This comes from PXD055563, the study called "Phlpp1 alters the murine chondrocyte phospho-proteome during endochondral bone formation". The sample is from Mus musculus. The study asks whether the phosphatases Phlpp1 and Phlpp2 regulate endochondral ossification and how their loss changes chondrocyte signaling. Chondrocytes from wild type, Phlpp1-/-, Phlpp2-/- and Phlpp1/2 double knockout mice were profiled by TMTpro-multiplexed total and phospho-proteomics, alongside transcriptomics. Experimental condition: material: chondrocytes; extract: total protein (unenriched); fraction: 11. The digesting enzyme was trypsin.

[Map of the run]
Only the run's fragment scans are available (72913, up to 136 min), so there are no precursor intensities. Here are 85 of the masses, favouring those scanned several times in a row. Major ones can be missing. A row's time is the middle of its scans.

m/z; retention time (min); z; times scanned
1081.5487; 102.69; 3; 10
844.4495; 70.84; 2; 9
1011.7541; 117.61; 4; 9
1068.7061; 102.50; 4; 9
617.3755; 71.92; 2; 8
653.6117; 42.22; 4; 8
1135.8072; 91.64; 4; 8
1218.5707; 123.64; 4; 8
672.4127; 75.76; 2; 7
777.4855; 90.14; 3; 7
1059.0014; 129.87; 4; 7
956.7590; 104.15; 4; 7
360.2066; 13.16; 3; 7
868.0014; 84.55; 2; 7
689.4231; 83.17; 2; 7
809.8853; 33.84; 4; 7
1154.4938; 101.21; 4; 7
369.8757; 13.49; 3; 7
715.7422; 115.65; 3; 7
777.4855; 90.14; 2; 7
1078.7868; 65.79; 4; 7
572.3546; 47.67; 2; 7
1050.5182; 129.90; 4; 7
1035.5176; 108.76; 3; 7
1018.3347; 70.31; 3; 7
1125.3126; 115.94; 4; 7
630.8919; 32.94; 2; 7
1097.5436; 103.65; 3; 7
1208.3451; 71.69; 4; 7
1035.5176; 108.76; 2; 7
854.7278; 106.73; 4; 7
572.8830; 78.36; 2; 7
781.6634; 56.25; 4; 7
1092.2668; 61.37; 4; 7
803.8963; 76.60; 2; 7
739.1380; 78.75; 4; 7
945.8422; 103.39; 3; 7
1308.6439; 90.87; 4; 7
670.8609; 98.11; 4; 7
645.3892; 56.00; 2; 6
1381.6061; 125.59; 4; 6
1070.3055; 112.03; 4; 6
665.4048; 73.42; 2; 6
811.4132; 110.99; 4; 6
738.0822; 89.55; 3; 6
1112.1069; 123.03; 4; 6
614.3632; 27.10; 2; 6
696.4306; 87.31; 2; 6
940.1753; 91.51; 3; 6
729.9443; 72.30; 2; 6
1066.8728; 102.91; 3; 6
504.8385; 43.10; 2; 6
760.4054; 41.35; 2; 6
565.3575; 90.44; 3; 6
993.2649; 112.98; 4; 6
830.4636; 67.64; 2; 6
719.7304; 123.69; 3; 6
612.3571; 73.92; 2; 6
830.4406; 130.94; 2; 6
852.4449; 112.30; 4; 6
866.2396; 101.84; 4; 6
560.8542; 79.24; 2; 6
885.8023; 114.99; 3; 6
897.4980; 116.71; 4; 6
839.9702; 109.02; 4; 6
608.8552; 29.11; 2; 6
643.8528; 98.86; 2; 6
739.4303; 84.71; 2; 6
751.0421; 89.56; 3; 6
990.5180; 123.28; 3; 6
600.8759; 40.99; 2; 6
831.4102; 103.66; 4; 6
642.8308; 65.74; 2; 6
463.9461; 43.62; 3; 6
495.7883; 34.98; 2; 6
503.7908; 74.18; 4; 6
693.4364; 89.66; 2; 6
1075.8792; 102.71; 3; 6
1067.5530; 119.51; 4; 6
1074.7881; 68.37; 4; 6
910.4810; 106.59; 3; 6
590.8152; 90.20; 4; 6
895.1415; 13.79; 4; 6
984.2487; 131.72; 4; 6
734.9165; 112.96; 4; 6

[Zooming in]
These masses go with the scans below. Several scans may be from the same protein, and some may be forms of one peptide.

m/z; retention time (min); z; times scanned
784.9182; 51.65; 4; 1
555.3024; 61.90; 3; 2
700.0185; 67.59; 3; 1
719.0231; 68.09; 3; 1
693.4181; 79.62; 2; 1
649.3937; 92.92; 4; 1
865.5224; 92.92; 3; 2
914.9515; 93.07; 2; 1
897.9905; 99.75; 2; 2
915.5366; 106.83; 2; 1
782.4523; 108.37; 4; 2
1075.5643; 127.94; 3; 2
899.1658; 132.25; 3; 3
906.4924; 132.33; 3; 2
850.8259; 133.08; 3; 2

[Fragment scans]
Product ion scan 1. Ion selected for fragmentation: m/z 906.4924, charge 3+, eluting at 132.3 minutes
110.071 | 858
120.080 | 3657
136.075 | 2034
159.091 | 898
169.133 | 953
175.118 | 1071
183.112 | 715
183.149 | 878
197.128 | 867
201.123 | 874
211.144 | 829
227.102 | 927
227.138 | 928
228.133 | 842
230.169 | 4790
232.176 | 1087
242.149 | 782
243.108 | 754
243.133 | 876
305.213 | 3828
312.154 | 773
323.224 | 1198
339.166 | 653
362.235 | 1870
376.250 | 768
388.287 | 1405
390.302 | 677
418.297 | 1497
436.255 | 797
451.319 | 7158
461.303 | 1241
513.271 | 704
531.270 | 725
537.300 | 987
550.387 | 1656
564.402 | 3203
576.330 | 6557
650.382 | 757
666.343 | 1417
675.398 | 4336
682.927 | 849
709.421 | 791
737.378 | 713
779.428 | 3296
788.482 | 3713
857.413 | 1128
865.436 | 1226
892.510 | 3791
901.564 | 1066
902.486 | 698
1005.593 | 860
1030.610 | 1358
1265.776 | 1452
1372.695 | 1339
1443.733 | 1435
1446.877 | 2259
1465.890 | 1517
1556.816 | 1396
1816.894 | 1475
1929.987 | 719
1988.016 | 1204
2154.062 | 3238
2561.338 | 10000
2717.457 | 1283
Peak labels:
* 451.319 = y1
* 564.402 = y2
* 902.486 = y5
* 1372.695 = y9
* 1443.733 = y10
* 1556.816 = y11
* 1816.894 = y13
* 1929.987 = y14
* 362.235 = b1
* 461.303 = b2
* 576.330 = b3
* 675.398 = b4
* 788.482 = b5
* 901.564 = b6
* 1030.610 = b7
* 2154.062 = b17
* 2717.457 = precursor
* 305.213 = cleaved tag
Peptide call: [TMTpro]-GVDVIIEMLANENLSNDLK[TMTpro], carrying a sodium ion in place of a proton (+21.982 Da) at an undetermined site [highly likely, 90%]

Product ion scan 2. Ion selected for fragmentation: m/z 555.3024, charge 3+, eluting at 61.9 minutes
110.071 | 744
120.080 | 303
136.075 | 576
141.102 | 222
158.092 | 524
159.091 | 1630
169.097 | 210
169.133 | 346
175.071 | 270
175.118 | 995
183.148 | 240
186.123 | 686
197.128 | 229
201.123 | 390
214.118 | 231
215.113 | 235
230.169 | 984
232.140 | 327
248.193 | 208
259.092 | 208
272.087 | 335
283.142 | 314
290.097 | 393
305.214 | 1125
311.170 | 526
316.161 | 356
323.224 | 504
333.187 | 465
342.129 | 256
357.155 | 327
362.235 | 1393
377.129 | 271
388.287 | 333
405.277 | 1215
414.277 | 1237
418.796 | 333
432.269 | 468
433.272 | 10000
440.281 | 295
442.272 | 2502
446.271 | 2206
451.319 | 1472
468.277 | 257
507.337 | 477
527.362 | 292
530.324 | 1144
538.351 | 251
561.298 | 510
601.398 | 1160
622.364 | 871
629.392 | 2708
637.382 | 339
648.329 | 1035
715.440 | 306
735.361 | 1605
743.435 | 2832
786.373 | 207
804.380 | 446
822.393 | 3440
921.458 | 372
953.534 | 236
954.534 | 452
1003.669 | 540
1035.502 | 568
Peak labels:
* 175.118 = y1
* 232.140 = y2
* 333.187 = y3
* 446.271 = y4
* 561.298 = y5
* 648.329 = y6
* 735.361 = y7
* 822.393 = y8
* 921.458 = y9
* 1035.502 = y10
* 362.235 = b1
* 433.272 = b2
* 530.324 = b3
* 629.392 = b4
* 743.435 = b5
* 158.092 = y1-NH3
* 215.113 = y2-NH3
* 316.161 = y3-NH3
* 804.380 = y8-H2O
* 405.277 = a2
* 601.398 = a4
* 715.440 = a5
* 141.102 = int AP-CO
* 169.097 = int AP
* 169.133 = int PV-CO
* 175.071 = int SS
* 186.123 = int VN-CO
* 197.128 = int PV
* 214.118 = int VN
* 272.087 = int SSD-H2O
* 290.097 = int SSD
* 311.170 = int PVN
* 377.129 = int SSSD
* 305.214 = cleaved tag
Peptide call: [TMTpro]-GAPVNVSSSDLTGR [almost certain, 99%]

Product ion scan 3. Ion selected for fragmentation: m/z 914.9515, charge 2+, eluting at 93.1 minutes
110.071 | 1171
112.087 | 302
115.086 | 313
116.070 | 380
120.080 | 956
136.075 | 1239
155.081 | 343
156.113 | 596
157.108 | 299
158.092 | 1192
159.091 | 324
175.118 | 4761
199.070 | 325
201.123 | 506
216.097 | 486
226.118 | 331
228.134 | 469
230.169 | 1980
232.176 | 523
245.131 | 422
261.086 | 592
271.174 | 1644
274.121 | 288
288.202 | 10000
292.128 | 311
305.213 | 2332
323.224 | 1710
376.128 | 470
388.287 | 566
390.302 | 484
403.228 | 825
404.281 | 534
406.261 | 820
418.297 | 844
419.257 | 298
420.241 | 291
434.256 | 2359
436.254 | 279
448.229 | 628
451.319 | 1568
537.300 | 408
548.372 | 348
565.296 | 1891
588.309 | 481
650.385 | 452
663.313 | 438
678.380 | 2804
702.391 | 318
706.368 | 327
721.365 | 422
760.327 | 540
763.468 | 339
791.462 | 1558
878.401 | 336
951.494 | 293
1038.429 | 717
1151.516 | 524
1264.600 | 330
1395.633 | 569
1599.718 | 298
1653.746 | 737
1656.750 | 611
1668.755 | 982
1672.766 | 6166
Peak labels:
* 175.118 = y1
* 288.202 = y2
* 403.228 = y3
* 663.313 = y5
* 878.401 = y7
* 1038.429 = y8
* 1151.516 = y9
* 1264.600 = y10
* 1395.633 = y11
* 434.256 = b1
* 565.296 = b2
* 678.380 = b3
* 791.462 = b4
* 951.494 = b5
* 157.108 = y1-H2O
* 158.092 = y1-NH3
* 271.174 = y2-NH3
* 760.327 = y6-NH3
* 406.261 = a1
* 537.300 = a2
* 650.385 = a3
* 763.468 = a4
* 216.097 = int TN
* 245.131 = int ML
* 274.121 = int IC[Carbamidomethyl]
* 376.128 = int C[Carbamidomethyl]TN
* 112.087 = R-NH3 immonium
* 305.213 = cleaved tag
Peptide call: [TMTpro]-EMLIC[Carbamidomethyl]TNMEDLR [almost certain, 99%]

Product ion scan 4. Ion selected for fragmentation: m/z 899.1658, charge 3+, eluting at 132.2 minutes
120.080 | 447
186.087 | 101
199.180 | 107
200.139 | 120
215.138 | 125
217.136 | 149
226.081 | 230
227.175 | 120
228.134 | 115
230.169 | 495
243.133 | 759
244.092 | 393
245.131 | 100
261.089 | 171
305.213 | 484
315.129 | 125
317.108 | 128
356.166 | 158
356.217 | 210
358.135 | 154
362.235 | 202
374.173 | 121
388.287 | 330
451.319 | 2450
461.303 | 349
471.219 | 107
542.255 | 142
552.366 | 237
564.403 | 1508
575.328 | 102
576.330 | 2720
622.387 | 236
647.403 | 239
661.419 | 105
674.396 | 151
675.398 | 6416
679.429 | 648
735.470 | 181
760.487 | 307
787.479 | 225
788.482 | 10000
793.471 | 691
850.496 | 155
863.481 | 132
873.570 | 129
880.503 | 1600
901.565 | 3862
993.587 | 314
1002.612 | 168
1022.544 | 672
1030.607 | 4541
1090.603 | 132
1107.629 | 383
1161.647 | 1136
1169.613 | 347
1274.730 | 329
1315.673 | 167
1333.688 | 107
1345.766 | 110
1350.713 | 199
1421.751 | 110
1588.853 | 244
Compared with scan 1, the neutral mass is about 21.98 Da lighter. Shared peaks include scan 1's b2, b3, b4, b5, b6, b7, y1 and y2. Moved by the same mass: that scan's y5 to 880.503, y9 to 1350.713, y10 to 1421.751.
Peak labels:
* 451.319 = y1
* 564.403 = y2
* 679.429 = y3
* 793.471 = y4
* 880.503 = y5
* 993.587 = y6
* 1107.629 = y7
* 1350.713 = y9
* 1421.751 = y10
* 362.235 = b1
* 461.303 = b2
* 576.330 = b3
* 675.398 = b4
* 788.482 = b5
* 901.565 = b6
* 1030.607 = b7
* 1161.647 = b8
* 1274.730 = b9
* 1345.766 = b10
* 1588.853 = b12
* 661.419 = y3-H2O
* 863.481 = y5-NH3
* 1090.603 = y7-NH3
* 1333.688 = y9-NH3
* 647.403 = a4
* 760.487 = a5
* 873.570 = a6
* 1002.612 = a7
* 186.087 = int AN
* 199.180 = int II-CO
* 200.139 = int NL-CO
* 215.138 = int IE-CO
* 217.136 = int ML-CO
* 226.081 = int NE-H2O
* 227.175 = int II
* 228.134 = int NL
* 243.133 = int IE
* 244.092 = int NE
* 245.131 = int ML
* 261.089 = int EM
* 315.129 = int ANE
* 317.108 = int SND
* 356.166 = int IEM-H2O
* 356.217 = int IIE
* 358.135 = int NEN
* 374.173 = int IEM
* 471.219 = int NENL
* 305.213 = cleaved tag
Peptide call: [TMTpro]-GVDVIIEMLANENLSNDLK[TMTpro] [almost certain, 99%]

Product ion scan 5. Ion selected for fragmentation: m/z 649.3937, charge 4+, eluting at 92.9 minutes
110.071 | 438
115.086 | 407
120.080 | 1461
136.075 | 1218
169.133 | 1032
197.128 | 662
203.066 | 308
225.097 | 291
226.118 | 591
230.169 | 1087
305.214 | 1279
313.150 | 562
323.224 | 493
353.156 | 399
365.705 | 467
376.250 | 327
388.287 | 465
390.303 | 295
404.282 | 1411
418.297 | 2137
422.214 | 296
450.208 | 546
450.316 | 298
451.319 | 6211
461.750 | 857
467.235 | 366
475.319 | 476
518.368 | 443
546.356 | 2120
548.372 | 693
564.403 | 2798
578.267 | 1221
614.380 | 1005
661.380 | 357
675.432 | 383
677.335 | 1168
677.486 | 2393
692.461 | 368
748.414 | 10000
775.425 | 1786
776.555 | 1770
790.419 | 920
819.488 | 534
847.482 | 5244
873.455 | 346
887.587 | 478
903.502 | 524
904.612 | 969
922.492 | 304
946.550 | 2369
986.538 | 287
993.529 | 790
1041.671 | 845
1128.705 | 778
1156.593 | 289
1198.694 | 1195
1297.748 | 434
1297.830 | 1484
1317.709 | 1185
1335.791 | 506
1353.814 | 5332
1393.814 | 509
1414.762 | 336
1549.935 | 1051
Peak labels:
* 451.319 = y1
* 564.403 = y2
* 677.486 = y3
* 776.555 = y4
* 904.612 = y5
* 1041.671 = y6
* 1128.705 = y7
* 1353.814 = y9
* 1549.935 = y11
* 418.297 = b1
* 546.356 = b2
* 748.414 = b4
* 847.482 = b5
* 946.550 = b6
* 887.587 = y5-NH3
* 1335.791 = y9-H2O
* 390.303 = a1
* 819.488 = a5
* 169.133 = int VP-CO
* 197.128 = int VP
* 203.066 = int SD
* 225.097 = int SH
* 226.118 = int PQ
* 313.150 = int PQS
* 353.156 = int QSH
* 450.208 = int PQSH
* 578.267 = int PQSHQ
* 677.335 = int PQSHQV
* 110.071 = H immonium
* 305.214 = cleaved tag
Peptide call: [TMTpro]-LQSDVVVPVPQSHQVLIK[TMTpro] [almost certain, 99%]

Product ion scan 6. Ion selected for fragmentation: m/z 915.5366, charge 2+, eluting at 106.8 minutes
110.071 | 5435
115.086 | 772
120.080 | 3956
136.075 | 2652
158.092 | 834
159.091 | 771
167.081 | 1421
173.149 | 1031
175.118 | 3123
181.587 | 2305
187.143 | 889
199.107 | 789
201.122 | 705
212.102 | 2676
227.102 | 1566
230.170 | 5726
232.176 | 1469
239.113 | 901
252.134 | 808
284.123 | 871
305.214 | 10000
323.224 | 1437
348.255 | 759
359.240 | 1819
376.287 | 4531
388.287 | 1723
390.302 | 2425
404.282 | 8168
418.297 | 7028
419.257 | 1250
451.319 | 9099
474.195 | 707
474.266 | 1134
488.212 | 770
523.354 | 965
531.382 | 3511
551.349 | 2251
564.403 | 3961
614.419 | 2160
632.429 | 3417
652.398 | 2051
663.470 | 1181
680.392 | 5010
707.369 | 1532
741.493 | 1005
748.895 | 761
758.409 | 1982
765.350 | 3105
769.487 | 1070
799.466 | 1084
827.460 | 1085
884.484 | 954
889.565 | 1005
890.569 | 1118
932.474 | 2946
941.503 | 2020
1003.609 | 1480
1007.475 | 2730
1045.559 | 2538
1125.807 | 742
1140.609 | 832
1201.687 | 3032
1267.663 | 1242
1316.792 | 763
Peak labels:
* 451.319 = y1
* 564.403 = y2
* 663.470 = y3
* 889.565 = y5
* 1003.609 = y7
* 404.282 = b1
* 551.349 = b2
* 680.392 = b3
* 827.460 = b4
* 884.484 = b5
* 941.503 = b6
* 376.287 = a1
* 523.354 = a2
* 652.398 = a3
* 799.466 = a4
* 212.102 = int GGP
* 284.123 = int GPE
* 120.080 = F immonium
* 305.214 = cleaved tag
* 890.569 = y5 iso1
Peptide call: [TMTpro]-VFEFGGPEVLK[TMTpro] [almost certain, 99%]

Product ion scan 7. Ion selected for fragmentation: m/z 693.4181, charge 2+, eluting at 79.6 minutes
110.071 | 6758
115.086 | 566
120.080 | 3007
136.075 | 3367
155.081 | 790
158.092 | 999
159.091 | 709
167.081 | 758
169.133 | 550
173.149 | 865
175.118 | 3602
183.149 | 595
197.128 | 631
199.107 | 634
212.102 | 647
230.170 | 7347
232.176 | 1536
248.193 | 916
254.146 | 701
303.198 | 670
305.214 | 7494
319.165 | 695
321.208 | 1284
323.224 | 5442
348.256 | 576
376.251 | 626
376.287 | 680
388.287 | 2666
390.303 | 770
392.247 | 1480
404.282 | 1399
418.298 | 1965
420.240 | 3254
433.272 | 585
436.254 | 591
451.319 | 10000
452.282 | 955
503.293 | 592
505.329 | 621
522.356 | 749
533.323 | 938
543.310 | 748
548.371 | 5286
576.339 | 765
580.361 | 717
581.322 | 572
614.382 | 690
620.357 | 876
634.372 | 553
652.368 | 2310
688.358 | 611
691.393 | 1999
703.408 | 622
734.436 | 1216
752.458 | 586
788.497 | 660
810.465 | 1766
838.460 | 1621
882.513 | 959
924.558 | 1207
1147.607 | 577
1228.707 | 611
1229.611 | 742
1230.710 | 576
Peak labels:
* 451.319 = y1
* 548.371 = y2
* 752.458 = y4
* 420.240 = b1
* 533.323 = b2
* 634.372 = b3
* 691.393 = b4
* 838.460 = b5
* 392.247 = a1
* 505.329 = a2
* 810.465 = a5
* 120.080 = F immonium
* 305.214 = cleaved tag
Peptide call: [TMTpro]-DLTGFPK[TMTpro] [almost certain, 98%]

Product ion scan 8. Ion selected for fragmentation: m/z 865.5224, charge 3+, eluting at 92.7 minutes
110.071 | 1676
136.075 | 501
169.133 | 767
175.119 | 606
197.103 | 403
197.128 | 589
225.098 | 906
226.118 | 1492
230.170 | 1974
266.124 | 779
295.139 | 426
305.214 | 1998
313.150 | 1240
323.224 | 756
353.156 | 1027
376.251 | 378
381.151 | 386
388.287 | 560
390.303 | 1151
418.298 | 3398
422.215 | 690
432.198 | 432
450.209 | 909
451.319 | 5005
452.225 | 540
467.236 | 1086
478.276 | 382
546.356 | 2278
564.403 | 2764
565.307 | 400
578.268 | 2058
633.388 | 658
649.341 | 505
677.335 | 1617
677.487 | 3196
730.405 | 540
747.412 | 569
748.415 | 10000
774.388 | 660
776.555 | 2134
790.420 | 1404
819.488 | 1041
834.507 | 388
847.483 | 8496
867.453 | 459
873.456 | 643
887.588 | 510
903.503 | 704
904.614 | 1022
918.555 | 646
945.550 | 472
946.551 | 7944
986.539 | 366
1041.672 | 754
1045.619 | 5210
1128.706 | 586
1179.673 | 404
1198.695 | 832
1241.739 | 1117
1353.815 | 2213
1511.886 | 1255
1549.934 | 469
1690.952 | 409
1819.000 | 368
The same neutral mass as scan 5, at another charge and at about the same time. The peaks in common include scan 5's y2, y3, y4, y5, y6, y7, y9 and y11.
Peak labels:
* 451.319 = y1
* 564.403 = y2
* 677.487 = y3
* 776.555 = y4
* 904.614 = y5
* 1041.672 = y6
* 1128.706 = y7
* 1353.815 = y9
* 1549.934 = y11
* 418.298 = b1
* 546.356 = b2
* 633.388 = b3
* 748.415 = b4
* 847.483 = b5
* 946.551 = b6
* 1045.619 = b7
* 1241.739 = b9
* 1690.952 = b13
* 1819.000 = b14
* 887.588 = y5-NH3
* 730.405 = b4-H2O
* 390.303 = a1
* 819.488 = a5
* 918.555 = a6
* 169.133 = int VP-CO
* 197.103 = int SH-CO
* 197.128 = int VP
* 225.098 = int SH
* 226.118 = int PQ
* 266.124 = int HQ
* 295.139 = int PQS-H2O
* 313.150 = int PQS
* 353.156 = int QSH
* 450.209 = int PQSH
* 452.225 = int SHQV
* 478.276 = int HQVL
* 578.268 = int PQSHQ
* 677.335 = int PQSHQV
* 110.071 = H immonium
* 305.214 = cleaved tag
Peptide call: [TMTpro]-LQSDVVVPVPQSHQVLIK[TMTpro] [almost certain, 99%]

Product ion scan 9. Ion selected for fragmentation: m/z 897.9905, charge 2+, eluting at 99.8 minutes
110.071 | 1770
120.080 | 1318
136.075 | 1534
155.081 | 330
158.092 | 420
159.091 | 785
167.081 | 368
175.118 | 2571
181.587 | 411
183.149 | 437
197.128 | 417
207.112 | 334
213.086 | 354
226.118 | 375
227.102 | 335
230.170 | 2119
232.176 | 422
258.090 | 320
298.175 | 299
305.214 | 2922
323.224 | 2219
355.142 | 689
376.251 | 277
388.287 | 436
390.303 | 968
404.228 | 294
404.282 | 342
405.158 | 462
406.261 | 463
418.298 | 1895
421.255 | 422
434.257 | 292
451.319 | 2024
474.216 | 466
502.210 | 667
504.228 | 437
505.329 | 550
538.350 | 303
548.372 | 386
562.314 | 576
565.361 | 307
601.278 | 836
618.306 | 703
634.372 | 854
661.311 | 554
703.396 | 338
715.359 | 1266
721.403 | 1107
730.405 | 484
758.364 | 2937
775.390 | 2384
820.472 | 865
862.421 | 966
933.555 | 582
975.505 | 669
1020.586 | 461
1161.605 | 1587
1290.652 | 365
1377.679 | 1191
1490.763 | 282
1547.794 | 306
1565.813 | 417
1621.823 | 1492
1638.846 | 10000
Peak labels:
* 175.118 = y1
* 421.255 = y3
* 775.390 = y6
* 862.421 = y7
* 975.505 = y8
* 1161.605 = y10
* 1290.652 = y11
* 1377.679 = y12
* 418.298 = b1
* 505.329 = b2
* 634.372 = b3
* 721.403 = b4
* 820.472 = b5
* 933.555 = b6
* 1020.586 = b7
* 158.092 = y1-NH3
* 404.228 = y3-NH3
* 661.311 = y5-NH3
* 758.364 = y6-NH3
* 703.396 = b4-H2O
* 390.303 = a1
* 298.175 = int LSP
* 355.142 = int PPC[Carbamidomethyl]
* 405.158 = int PC[Carbamidomethyl]F
* 502.210 = int PPC[Carbamidomethyl]F
* 504.228 = int PC[Carbamidomethyl]FV
* 601.278 = int PPC[Carbamidomethyl]FV
* 120.080 = F immonium
* 305.214 = cleaved tag
Peptide call: [TMTpro]-LSESVLSPPC[Carbamidomethyl]FVR [almost certain, 99%]

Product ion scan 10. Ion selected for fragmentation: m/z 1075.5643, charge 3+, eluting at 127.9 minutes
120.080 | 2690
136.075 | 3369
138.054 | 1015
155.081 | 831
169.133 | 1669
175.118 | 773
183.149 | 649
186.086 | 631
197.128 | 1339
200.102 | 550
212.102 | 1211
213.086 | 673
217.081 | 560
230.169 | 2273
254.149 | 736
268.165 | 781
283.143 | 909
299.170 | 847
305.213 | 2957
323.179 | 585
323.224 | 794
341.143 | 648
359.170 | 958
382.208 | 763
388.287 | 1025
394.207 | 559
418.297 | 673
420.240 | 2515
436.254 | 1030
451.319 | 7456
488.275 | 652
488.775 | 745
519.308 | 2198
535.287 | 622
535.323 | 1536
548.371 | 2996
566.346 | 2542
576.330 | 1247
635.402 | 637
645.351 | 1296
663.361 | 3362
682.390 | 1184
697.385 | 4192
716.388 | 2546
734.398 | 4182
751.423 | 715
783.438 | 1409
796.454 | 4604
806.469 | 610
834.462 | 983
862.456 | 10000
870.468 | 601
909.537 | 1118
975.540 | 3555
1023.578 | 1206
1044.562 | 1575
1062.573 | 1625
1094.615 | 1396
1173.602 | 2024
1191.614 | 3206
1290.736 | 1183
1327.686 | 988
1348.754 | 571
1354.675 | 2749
Peak labels:
* 451.319 = y1
* 566.346 = y2
* 697.385 = y3
* 796.454 = y4
* 909.537 = y5
* 1023.578 = y6
* 1094.615 = y7
* 1290.736 = y9
* 420.240 = b1
* 519.308 = b2
* 576.330 = b3
* 663.361 = b4
* 734.398 = b5
* 862.456 = b6
* 975.540 = b7
* 1062.573 = b8
* 1191.614 = b9
* 1354.675 = b10
* 645.351 = b4-H2O
* 716.388 = b5-H2O
* 1044.562 = b8-H2O
* 1173.602 = b9-H2O
* 834.462 = a6
* 155.081 = int GP
* 169.133 = int PV-CO
* 186.086 = int AN
* 197.128 = int PV
* 200.102 = int AQ
* 217.081 = int SE
* 254.149 = int GPV
* 268.165 = int PVA
* 299.170 = int ANI
* 382.208 = int PVAN
* 120.080 = F immonium
* 136.075 = Y immonium
* 305.213 = cleaved tag
Peptide call: [TMTpro]-DVGSAQLSEYFQTFGPVANIVMDK[TMTpro] [almost certain, 99%]

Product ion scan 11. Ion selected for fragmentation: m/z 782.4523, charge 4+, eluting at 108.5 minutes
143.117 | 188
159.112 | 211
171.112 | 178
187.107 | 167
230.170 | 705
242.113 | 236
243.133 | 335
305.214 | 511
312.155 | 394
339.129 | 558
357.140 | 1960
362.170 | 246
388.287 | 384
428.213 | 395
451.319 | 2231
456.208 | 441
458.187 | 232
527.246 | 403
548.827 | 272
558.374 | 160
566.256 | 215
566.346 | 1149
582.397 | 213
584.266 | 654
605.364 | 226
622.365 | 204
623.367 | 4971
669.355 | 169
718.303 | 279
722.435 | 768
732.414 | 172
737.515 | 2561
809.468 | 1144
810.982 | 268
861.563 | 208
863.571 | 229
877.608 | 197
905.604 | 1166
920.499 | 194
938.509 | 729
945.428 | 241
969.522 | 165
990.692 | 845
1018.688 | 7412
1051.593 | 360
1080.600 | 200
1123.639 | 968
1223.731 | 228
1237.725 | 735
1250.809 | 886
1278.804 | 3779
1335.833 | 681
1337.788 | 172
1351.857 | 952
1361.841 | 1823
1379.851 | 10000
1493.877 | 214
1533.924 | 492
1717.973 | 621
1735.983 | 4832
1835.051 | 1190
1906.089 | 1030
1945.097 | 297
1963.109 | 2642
Peak labels:
* 451.319 = y1
* 566.346 = y2
* 623.367 = y3
* 722.435 = y4
* 809.468 = y5
* 938.509 = y6
* 1051.593 = y7
* 737.515 = b1
* 905.604 = b3
* 1018.688 = b4
* 558.374 = b5^2+
* 1278.804 = b6
* 1379.851 = b7
* 1533.924 = b9
* 810.982 = b10^2+
* 1735.983 = b11
* 1835.051 = b12
* 1906.089 = b13
* 1963.109 = b14
* 920.499 = y6-H2O
* 1361.841 = b7-H2O
* 1717.973 = b11-H2O
* 1945.097 = b14-H2O
* 877.608 = a3
* 990.692 = a4
* 1250.809 = a6
* 1351.857 = a7
* 143.117 = int VA-CO
* 159.112 = int SV-CO
* 171.112 = int VA
* 187.107 = int SV
* 242.113 = int PGS
* 243.133 = int IE
* 357.140 = int PGSD
* 362.170 = int PYT
* 456.208 = int PGSDV
* 527.246 = int PGSDVA
* 305.214 = cleaved tag
Peptide call: [TMTpro]-K[TMTpro]PALPYTPGSDVAGIIESVGDK[TMTpro] [almost certain, 99%]

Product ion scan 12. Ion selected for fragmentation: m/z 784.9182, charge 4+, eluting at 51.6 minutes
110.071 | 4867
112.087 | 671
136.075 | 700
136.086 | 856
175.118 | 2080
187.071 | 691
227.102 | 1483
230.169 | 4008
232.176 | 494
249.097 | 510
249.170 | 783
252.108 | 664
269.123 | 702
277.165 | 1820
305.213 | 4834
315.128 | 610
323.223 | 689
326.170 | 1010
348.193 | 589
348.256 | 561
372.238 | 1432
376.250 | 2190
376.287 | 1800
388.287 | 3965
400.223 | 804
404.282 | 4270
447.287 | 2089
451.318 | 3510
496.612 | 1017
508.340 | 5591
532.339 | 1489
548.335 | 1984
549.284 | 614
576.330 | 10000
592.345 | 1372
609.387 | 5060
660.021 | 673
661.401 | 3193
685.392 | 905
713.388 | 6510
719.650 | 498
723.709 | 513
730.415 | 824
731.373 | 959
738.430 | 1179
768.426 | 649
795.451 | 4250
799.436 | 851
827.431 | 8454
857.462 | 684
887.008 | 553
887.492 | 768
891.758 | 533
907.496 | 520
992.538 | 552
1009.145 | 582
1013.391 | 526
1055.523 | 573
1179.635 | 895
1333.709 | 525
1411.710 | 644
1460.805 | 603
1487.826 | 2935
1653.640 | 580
Peak labels:
* 451.318 = y1
* 508.340 = y2
* 609.387 = y3
* 738.430 = y4
* 795.451 = y5
* 376.250 = b1
* 447.287 = b2
* 576.330 = b3
* 713.388 = b4
* 827.431 = b5
* 1055.523 = b7
* 1487.826 = b8
* 496.612 = b8^3+
* 857.462 = b10^2+
* 992.538 = y7-H2O
* 348.193 = b4-H2O^2+
* 348.256 = a1
* 548.335 = a3
* 685.392 = a4
* 799.436 = a5
* 187.071 = int GE
* 227.102 = int PE
* 252.108 = int HN
* 315.128 = int QGE
* 326.170 = int PEV
* 661.401 = int PMK[TMTpro]
* 887.492 = int PMK[TMTpro]PE
* 110.071 = H immonium
* 305.213 = cleaved tag
Peptide call: [TMTpro]-AAEHNPMK[TMTpro]PEVAGEGSQGETGK[TMTpro] [almost certain, 99%]

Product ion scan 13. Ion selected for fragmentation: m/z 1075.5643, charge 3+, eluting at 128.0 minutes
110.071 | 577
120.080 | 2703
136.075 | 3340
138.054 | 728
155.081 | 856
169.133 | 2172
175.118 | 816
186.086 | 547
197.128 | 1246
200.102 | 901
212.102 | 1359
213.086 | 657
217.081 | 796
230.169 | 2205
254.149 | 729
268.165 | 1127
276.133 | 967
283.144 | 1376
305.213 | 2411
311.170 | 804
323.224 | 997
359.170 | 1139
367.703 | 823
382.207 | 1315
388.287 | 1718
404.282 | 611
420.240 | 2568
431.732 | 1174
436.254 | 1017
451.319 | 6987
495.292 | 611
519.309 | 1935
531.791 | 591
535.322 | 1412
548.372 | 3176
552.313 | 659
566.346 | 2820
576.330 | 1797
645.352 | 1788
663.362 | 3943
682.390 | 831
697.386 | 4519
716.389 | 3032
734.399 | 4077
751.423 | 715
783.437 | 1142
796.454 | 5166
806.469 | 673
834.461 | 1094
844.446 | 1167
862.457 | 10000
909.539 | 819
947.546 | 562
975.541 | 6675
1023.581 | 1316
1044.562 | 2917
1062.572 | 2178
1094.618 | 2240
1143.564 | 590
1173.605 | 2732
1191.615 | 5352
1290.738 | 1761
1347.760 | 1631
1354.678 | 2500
Same precursor as scan 10 and at about the same time. Shared peaks include that scan's y1, y2, y3, y4, y5, y6, y7 and y9.
Peak labels:
* 451.319 = y1
* 566.346 = y2
* 697.386 = y3
* 796.454 = y4
* 909.539 = y5
* 1023.581 = y6
* 1094.618 = y7
* 1290.738 = y9
* 1347.760 = y10
* 420.240 = b1
* 519.309 = b2
* 576.330 = b3
* 663.362 = b4
* 734.399 = b5
* 862.457 = b6
* 975.541 = b7
* 1062.572 = b8
* 1191.615 = b9
* 1354.678 = b10
* 645.352 = b4-H2O
* 716.389 = b5-H2O
* 844.446 = b6-H2O
* 1044.562 = b8-H2O
* 1173.605 = b9-H2O
* 834.461 = a6
* 947.546 = a7
* 155.081 = int GP
* 169.133 = int PV-CO
* 186.086 = int AN
* 197.128 = int PV
* 200.102 = int AQ
* 217.081 = int SE
* 254.149 = int GPV
* 268.165 = int PVA
* 276.133 = int FQ
* 382.207 = int PVAN
* 495.292 = int PVANI
* 120.080 = F immonium
* 136.075 = Y immonium
* 305.213 = cleaved tag
Peptide call: [TMTpro]-DVGSAQLSEYFQTFGPVANIVMDK[TMTpro] [almost certain, 99%]

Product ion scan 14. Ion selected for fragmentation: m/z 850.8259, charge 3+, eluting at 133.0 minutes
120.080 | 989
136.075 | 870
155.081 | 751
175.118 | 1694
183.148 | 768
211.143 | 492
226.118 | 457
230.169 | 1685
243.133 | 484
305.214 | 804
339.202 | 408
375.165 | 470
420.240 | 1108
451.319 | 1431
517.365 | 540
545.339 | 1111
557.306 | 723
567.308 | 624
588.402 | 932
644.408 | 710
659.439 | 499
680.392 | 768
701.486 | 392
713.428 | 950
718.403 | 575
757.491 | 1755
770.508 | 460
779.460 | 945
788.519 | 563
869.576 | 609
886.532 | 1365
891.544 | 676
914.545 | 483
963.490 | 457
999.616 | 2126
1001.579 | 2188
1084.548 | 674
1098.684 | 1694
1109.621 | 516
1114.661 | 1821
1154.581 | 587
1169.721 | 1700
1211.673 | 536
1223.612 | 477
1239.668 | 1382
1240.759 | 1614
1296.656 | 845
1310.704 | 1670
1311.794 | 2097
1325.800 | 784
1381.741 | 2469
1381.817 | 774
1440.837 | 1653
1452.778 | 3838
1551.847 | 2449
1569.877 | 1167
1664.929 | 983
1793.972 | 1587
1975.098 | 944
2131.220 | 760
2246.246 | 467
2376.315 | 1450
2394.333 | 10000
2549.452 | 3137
Peak labels:
* 175.118 = y1
* 545.339 = y5
* 644.408 = y6
* 757.491 = y7
* 886.532 = y8
* 999.616 = y9
* 1098.684 = y10
* 1169.721 = y11
* 1240.759 = y12
* 1311.794 = y13
* 1440.837 = y14
* 1569.877 = y15
* 2131.220 = y17
* 420.240 = b1
* 1239.668 = b5
* 1310.704 = b6
* 1381.741 = b7
* 1452.778 = b8
* 1551.847 = b9
* 1664.929 = b10
* 1793.972 = b11
* 2246.246 = b16-NH3
* 1211.673 = a5
* 243.133 = int LE
* 305.214 = cleaved tag
Peptide call: [TMTpro]-DEK[TMTpro]EEAAAVLELVGSILR [almost certain, 99%]

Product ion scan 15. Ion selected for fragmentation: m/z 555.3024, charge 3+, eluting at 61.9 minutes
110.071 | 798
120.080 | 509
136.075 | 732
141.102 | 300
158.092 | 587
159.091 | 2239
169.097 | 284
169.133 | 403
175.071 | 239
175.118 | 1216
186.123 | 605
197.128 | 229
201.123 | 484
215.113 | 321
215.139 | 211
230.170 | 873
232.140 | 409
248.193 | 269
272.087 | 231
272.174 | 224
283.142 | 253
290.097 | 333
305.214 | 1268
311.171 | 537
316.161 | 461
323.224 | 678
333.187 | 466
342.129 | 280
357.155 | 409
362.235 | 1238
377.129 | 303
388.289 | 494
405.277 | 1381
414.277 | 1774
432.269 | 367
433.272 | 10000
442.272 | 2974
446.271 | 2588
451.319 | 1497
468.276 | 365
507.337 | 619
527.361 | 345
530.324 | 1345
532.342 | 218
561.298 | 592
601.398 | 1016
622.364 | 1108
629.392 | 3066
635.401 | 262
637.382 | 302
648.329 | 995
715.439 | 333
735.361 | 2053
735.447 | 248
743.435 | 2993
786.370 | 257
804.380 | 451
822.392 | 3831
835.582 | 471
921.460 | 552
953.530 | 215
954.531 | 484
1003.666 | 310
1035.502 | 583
Same precursor as scan 2 and at about the same time. The peaks in common include scan 2's y3, y4, y5, y6, y7, y8, y9 and y10.
Peak labels:
* 175.118 = y1
* 232.140 = y2
* 333.187 = y3
* 446.271 = y4
* 561.298 = y5
* 648.329 = y6
* 735.361 = y7
* 822.392 = y8
* 921.460 = y9
* 1035.502 = y10
* 362.235 = b1
* 433.272 = b2
* 530.324 = b3
* 629.392 = b4
* 743.435 = b5
* 158.092 = y1-NH3
* 215.113 = y2-NH3
* 316.161 = y3-NH3
* 804.380 = y8-H2O
* 405.277 = a2
* 601.398 = a4
* 715.439 = a5
* 141.102 = int AP-CO
* 169.097 = int AP
* 169.133 = int PV-CO
* 175.071 = int SS
* 197.128 = int PV
* 215.139 = int LT
* 272.087 = int SSD-H2O
* 290.097 = int SSD
* 311.171 = int PVN
* 377.129 = int SSSD
* 305.214 = cleaved tag
Peptide call: [TMTpro]-GAPVNVSSSDLTGR [almost certain, 99%]

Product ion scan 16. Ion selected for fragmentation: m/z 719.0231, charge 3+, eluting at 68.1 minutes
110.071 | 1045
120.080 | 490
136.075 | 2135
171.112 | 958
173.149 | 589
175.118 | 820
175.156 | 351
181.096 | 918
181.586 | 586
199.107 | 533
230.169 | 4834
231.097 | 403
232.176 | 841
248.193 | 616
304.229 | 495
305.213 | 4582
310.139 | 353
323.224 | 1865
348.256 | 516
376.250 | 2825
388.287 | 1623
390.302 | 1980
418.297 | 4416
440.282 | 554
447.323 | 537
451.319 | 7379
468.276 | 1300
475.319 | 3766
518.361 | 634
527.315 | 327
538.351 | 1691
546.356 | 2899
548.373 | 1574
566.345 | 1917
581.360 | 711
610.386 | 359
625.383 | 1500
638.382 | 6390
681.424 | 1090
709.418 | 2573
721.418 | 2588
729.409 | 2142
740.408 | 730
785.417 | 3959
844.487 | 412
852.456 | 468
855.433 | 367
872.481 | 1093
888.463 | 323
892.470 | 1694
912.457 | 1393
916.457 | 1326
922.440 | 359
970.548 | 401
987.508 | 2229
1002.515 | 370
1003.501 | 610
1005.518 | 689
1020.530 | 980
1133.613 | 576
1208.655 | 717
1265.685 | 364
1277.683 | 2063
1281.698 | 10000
Peak labels:
* 451.319 = y1
* 538.351 = y2
* 625.383 = y3
* 740.408 = y4
* 855.433 = y5
* 912.457 = y6
* 376.250 = b1
* 475.319 = b2
* 638.382 = b3
* 785.417 = b4
* 916.457 = b5
* 721.418 = b4-CH4SO
* 852.456 = b5-CH4SO
* 348.256 = a1
* 447.323 = a2
* 610.386 = a3
* 888.463 = a5
* 136.075 = Y immonium
* 305.213 = cleaved tag
Peptide call: [TMTpro]-AVYM[Oxidation]MPTEGDDSSK[TMTpro] [almost certain, 99%]

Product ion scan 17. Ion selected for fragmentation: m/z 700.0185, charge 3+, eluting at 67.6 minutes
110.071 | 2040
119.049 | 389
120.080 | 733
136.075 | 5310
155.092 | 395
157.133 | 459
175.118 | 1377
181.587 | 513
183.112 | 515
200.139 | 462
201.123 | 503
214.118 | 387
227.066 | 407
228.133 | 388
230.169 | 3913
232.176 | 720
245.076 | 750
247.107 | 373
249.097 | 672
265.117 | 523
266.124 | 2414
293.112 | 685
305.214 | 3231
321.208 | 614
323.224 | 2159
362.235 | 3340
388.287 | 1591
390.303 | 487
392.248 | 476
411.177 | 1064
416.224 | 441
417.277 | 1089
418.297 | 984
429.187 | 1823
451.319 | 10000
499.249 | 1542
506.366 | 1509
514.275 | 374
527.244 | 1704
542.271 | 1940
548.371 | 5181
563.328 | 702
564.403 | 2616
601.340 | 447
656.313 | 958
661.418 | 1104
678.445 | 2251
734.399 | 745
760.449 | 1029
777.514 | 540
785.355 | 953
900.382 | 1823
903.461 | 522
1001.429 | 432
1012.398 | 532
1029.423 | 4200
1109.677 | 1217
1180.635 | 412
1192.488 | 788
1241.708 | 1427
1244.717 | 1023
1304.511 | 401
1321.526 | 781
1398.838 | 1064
Peak labels:
* 451.319 = y1
* 564.403 = y2
* 678.445 = y3
* 777.514 = y4
* 266.124 = b2
* 429.187 = b3
* 542.271 = b4
* 656.313 = b5
* 785.355 = b6
* 900.382 = b7
* 1029.423 = b8
* 1192.488 = b9
* 1321.526 = b10
* 661.418 = y3-NH3
* 249.097 = b2-NH3
* 411.177 = b3-H2O
* 1012.398 = b8-NH3
* 1304.511 = b10-NH3
* 514.275 = a4
* 1001.429 = a8
* 200.139 = int IN-CO
* 214.118 = int VN
* 227.066 = int ED-H2O
* 228.133 = int IN
* 245.076 = int ED
* 265.117 = int EY-CO
* 293.112 = int EY
* 110.071 = H immonium
* 136.075 = Y immonium
* 305.214 = cleaved tag
Peptide call: HQYINEDEYEVNLK[TMTpro] [almost certain, 99%]

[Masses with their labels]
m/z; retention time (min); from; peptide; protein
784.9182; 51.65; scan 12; [TMTpro]-AAEHNPMK[TMTpro]PEVAGEGSQGETGK[TMTpro]; Tut1
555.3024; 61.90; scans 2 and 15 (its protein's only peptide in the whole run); [TMTpro]-GAPVNVSSSDLTGR; Csnk1d (rests on one peptide)
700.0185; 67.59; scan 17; HQYINEDEYEVNLK[TMTpro]; Usp7
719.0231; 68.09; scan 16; [TMTpro]-AVYM[Oxidation]MPTEGDDSSK[TMTpro]; Usp7
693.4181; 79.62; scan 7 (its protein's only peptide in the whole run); [TMTpro]-DLTGFPK[TMTpro]; A2m (rests on one peptide)
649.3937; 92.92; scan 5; [TMTpro]-LQSDVVVPVPQSHQVLIK[TMTpro]; Cryz
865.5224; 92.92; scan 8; [TMTpro]-LQSDVVVPVPQSHQVLIK[TMTpro]; Cryz
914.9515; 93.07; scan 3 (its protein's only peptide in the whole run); [TMTpro]-EMLIC[Carbamidomethyl]TNMEDLR; Septin10 (rests on one peptide)
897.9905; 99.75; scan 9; [TMTpro]-LSESVLSPPC[Carbamidomethyl]FVR; Usp7
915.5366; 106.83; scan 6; [TMTpro]-VFEFGGPEVLK[TMTpro]; Cryz
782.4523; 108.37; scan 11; [TMTpro]-K[TMTpro]PALPYTPGSDVAGIIESVGDK[TMTpro]; Cryz
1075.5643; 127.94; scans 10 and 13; [TMTpro]-DVGSAQLSEYFQTFGPVANIVMDK[TMTpro]; Tut1
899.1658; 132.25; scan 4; [TMTpro]-GVDVIIEMLANENLSNDLK[TMTpro]; Cryz
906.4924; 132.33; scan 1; [TMTpro]-GVDVIIEMLANENLSNDLK[TMTpro] with a sodium ion in place of a proton (+21.982 Da); the site is not settled; Cryz
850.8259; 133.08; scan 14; [TMTpro]-DEK[TMTpro]EEAAAVLELVGSILR; Tut1

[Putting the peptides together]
- Scans 1, 4, 5, 6, 8 and 11: 4 peptides of Quinone oxidoreductase (Cryz, P47199). These scans cover residues 13-41, 62-83 and 219-237 of its 331 residues.
- Scans 9, 16 and 17: 3 peptides of Ubiquitin carboxyl-terminal hydrolase 7 (Usp7, Q6A4J8). These scans cover residues 82-94, 242-255 and 1049-1062 of its 1103 residues.
- Scans 10, 12, 13 and 14: 3 peptides of Speckle targeted PIP5K1A-regulated poly(A) polymerase (Tut1, Q8R3F9). These scans cover residues 66-89, 335-352 and 729-750 of its 869 residues.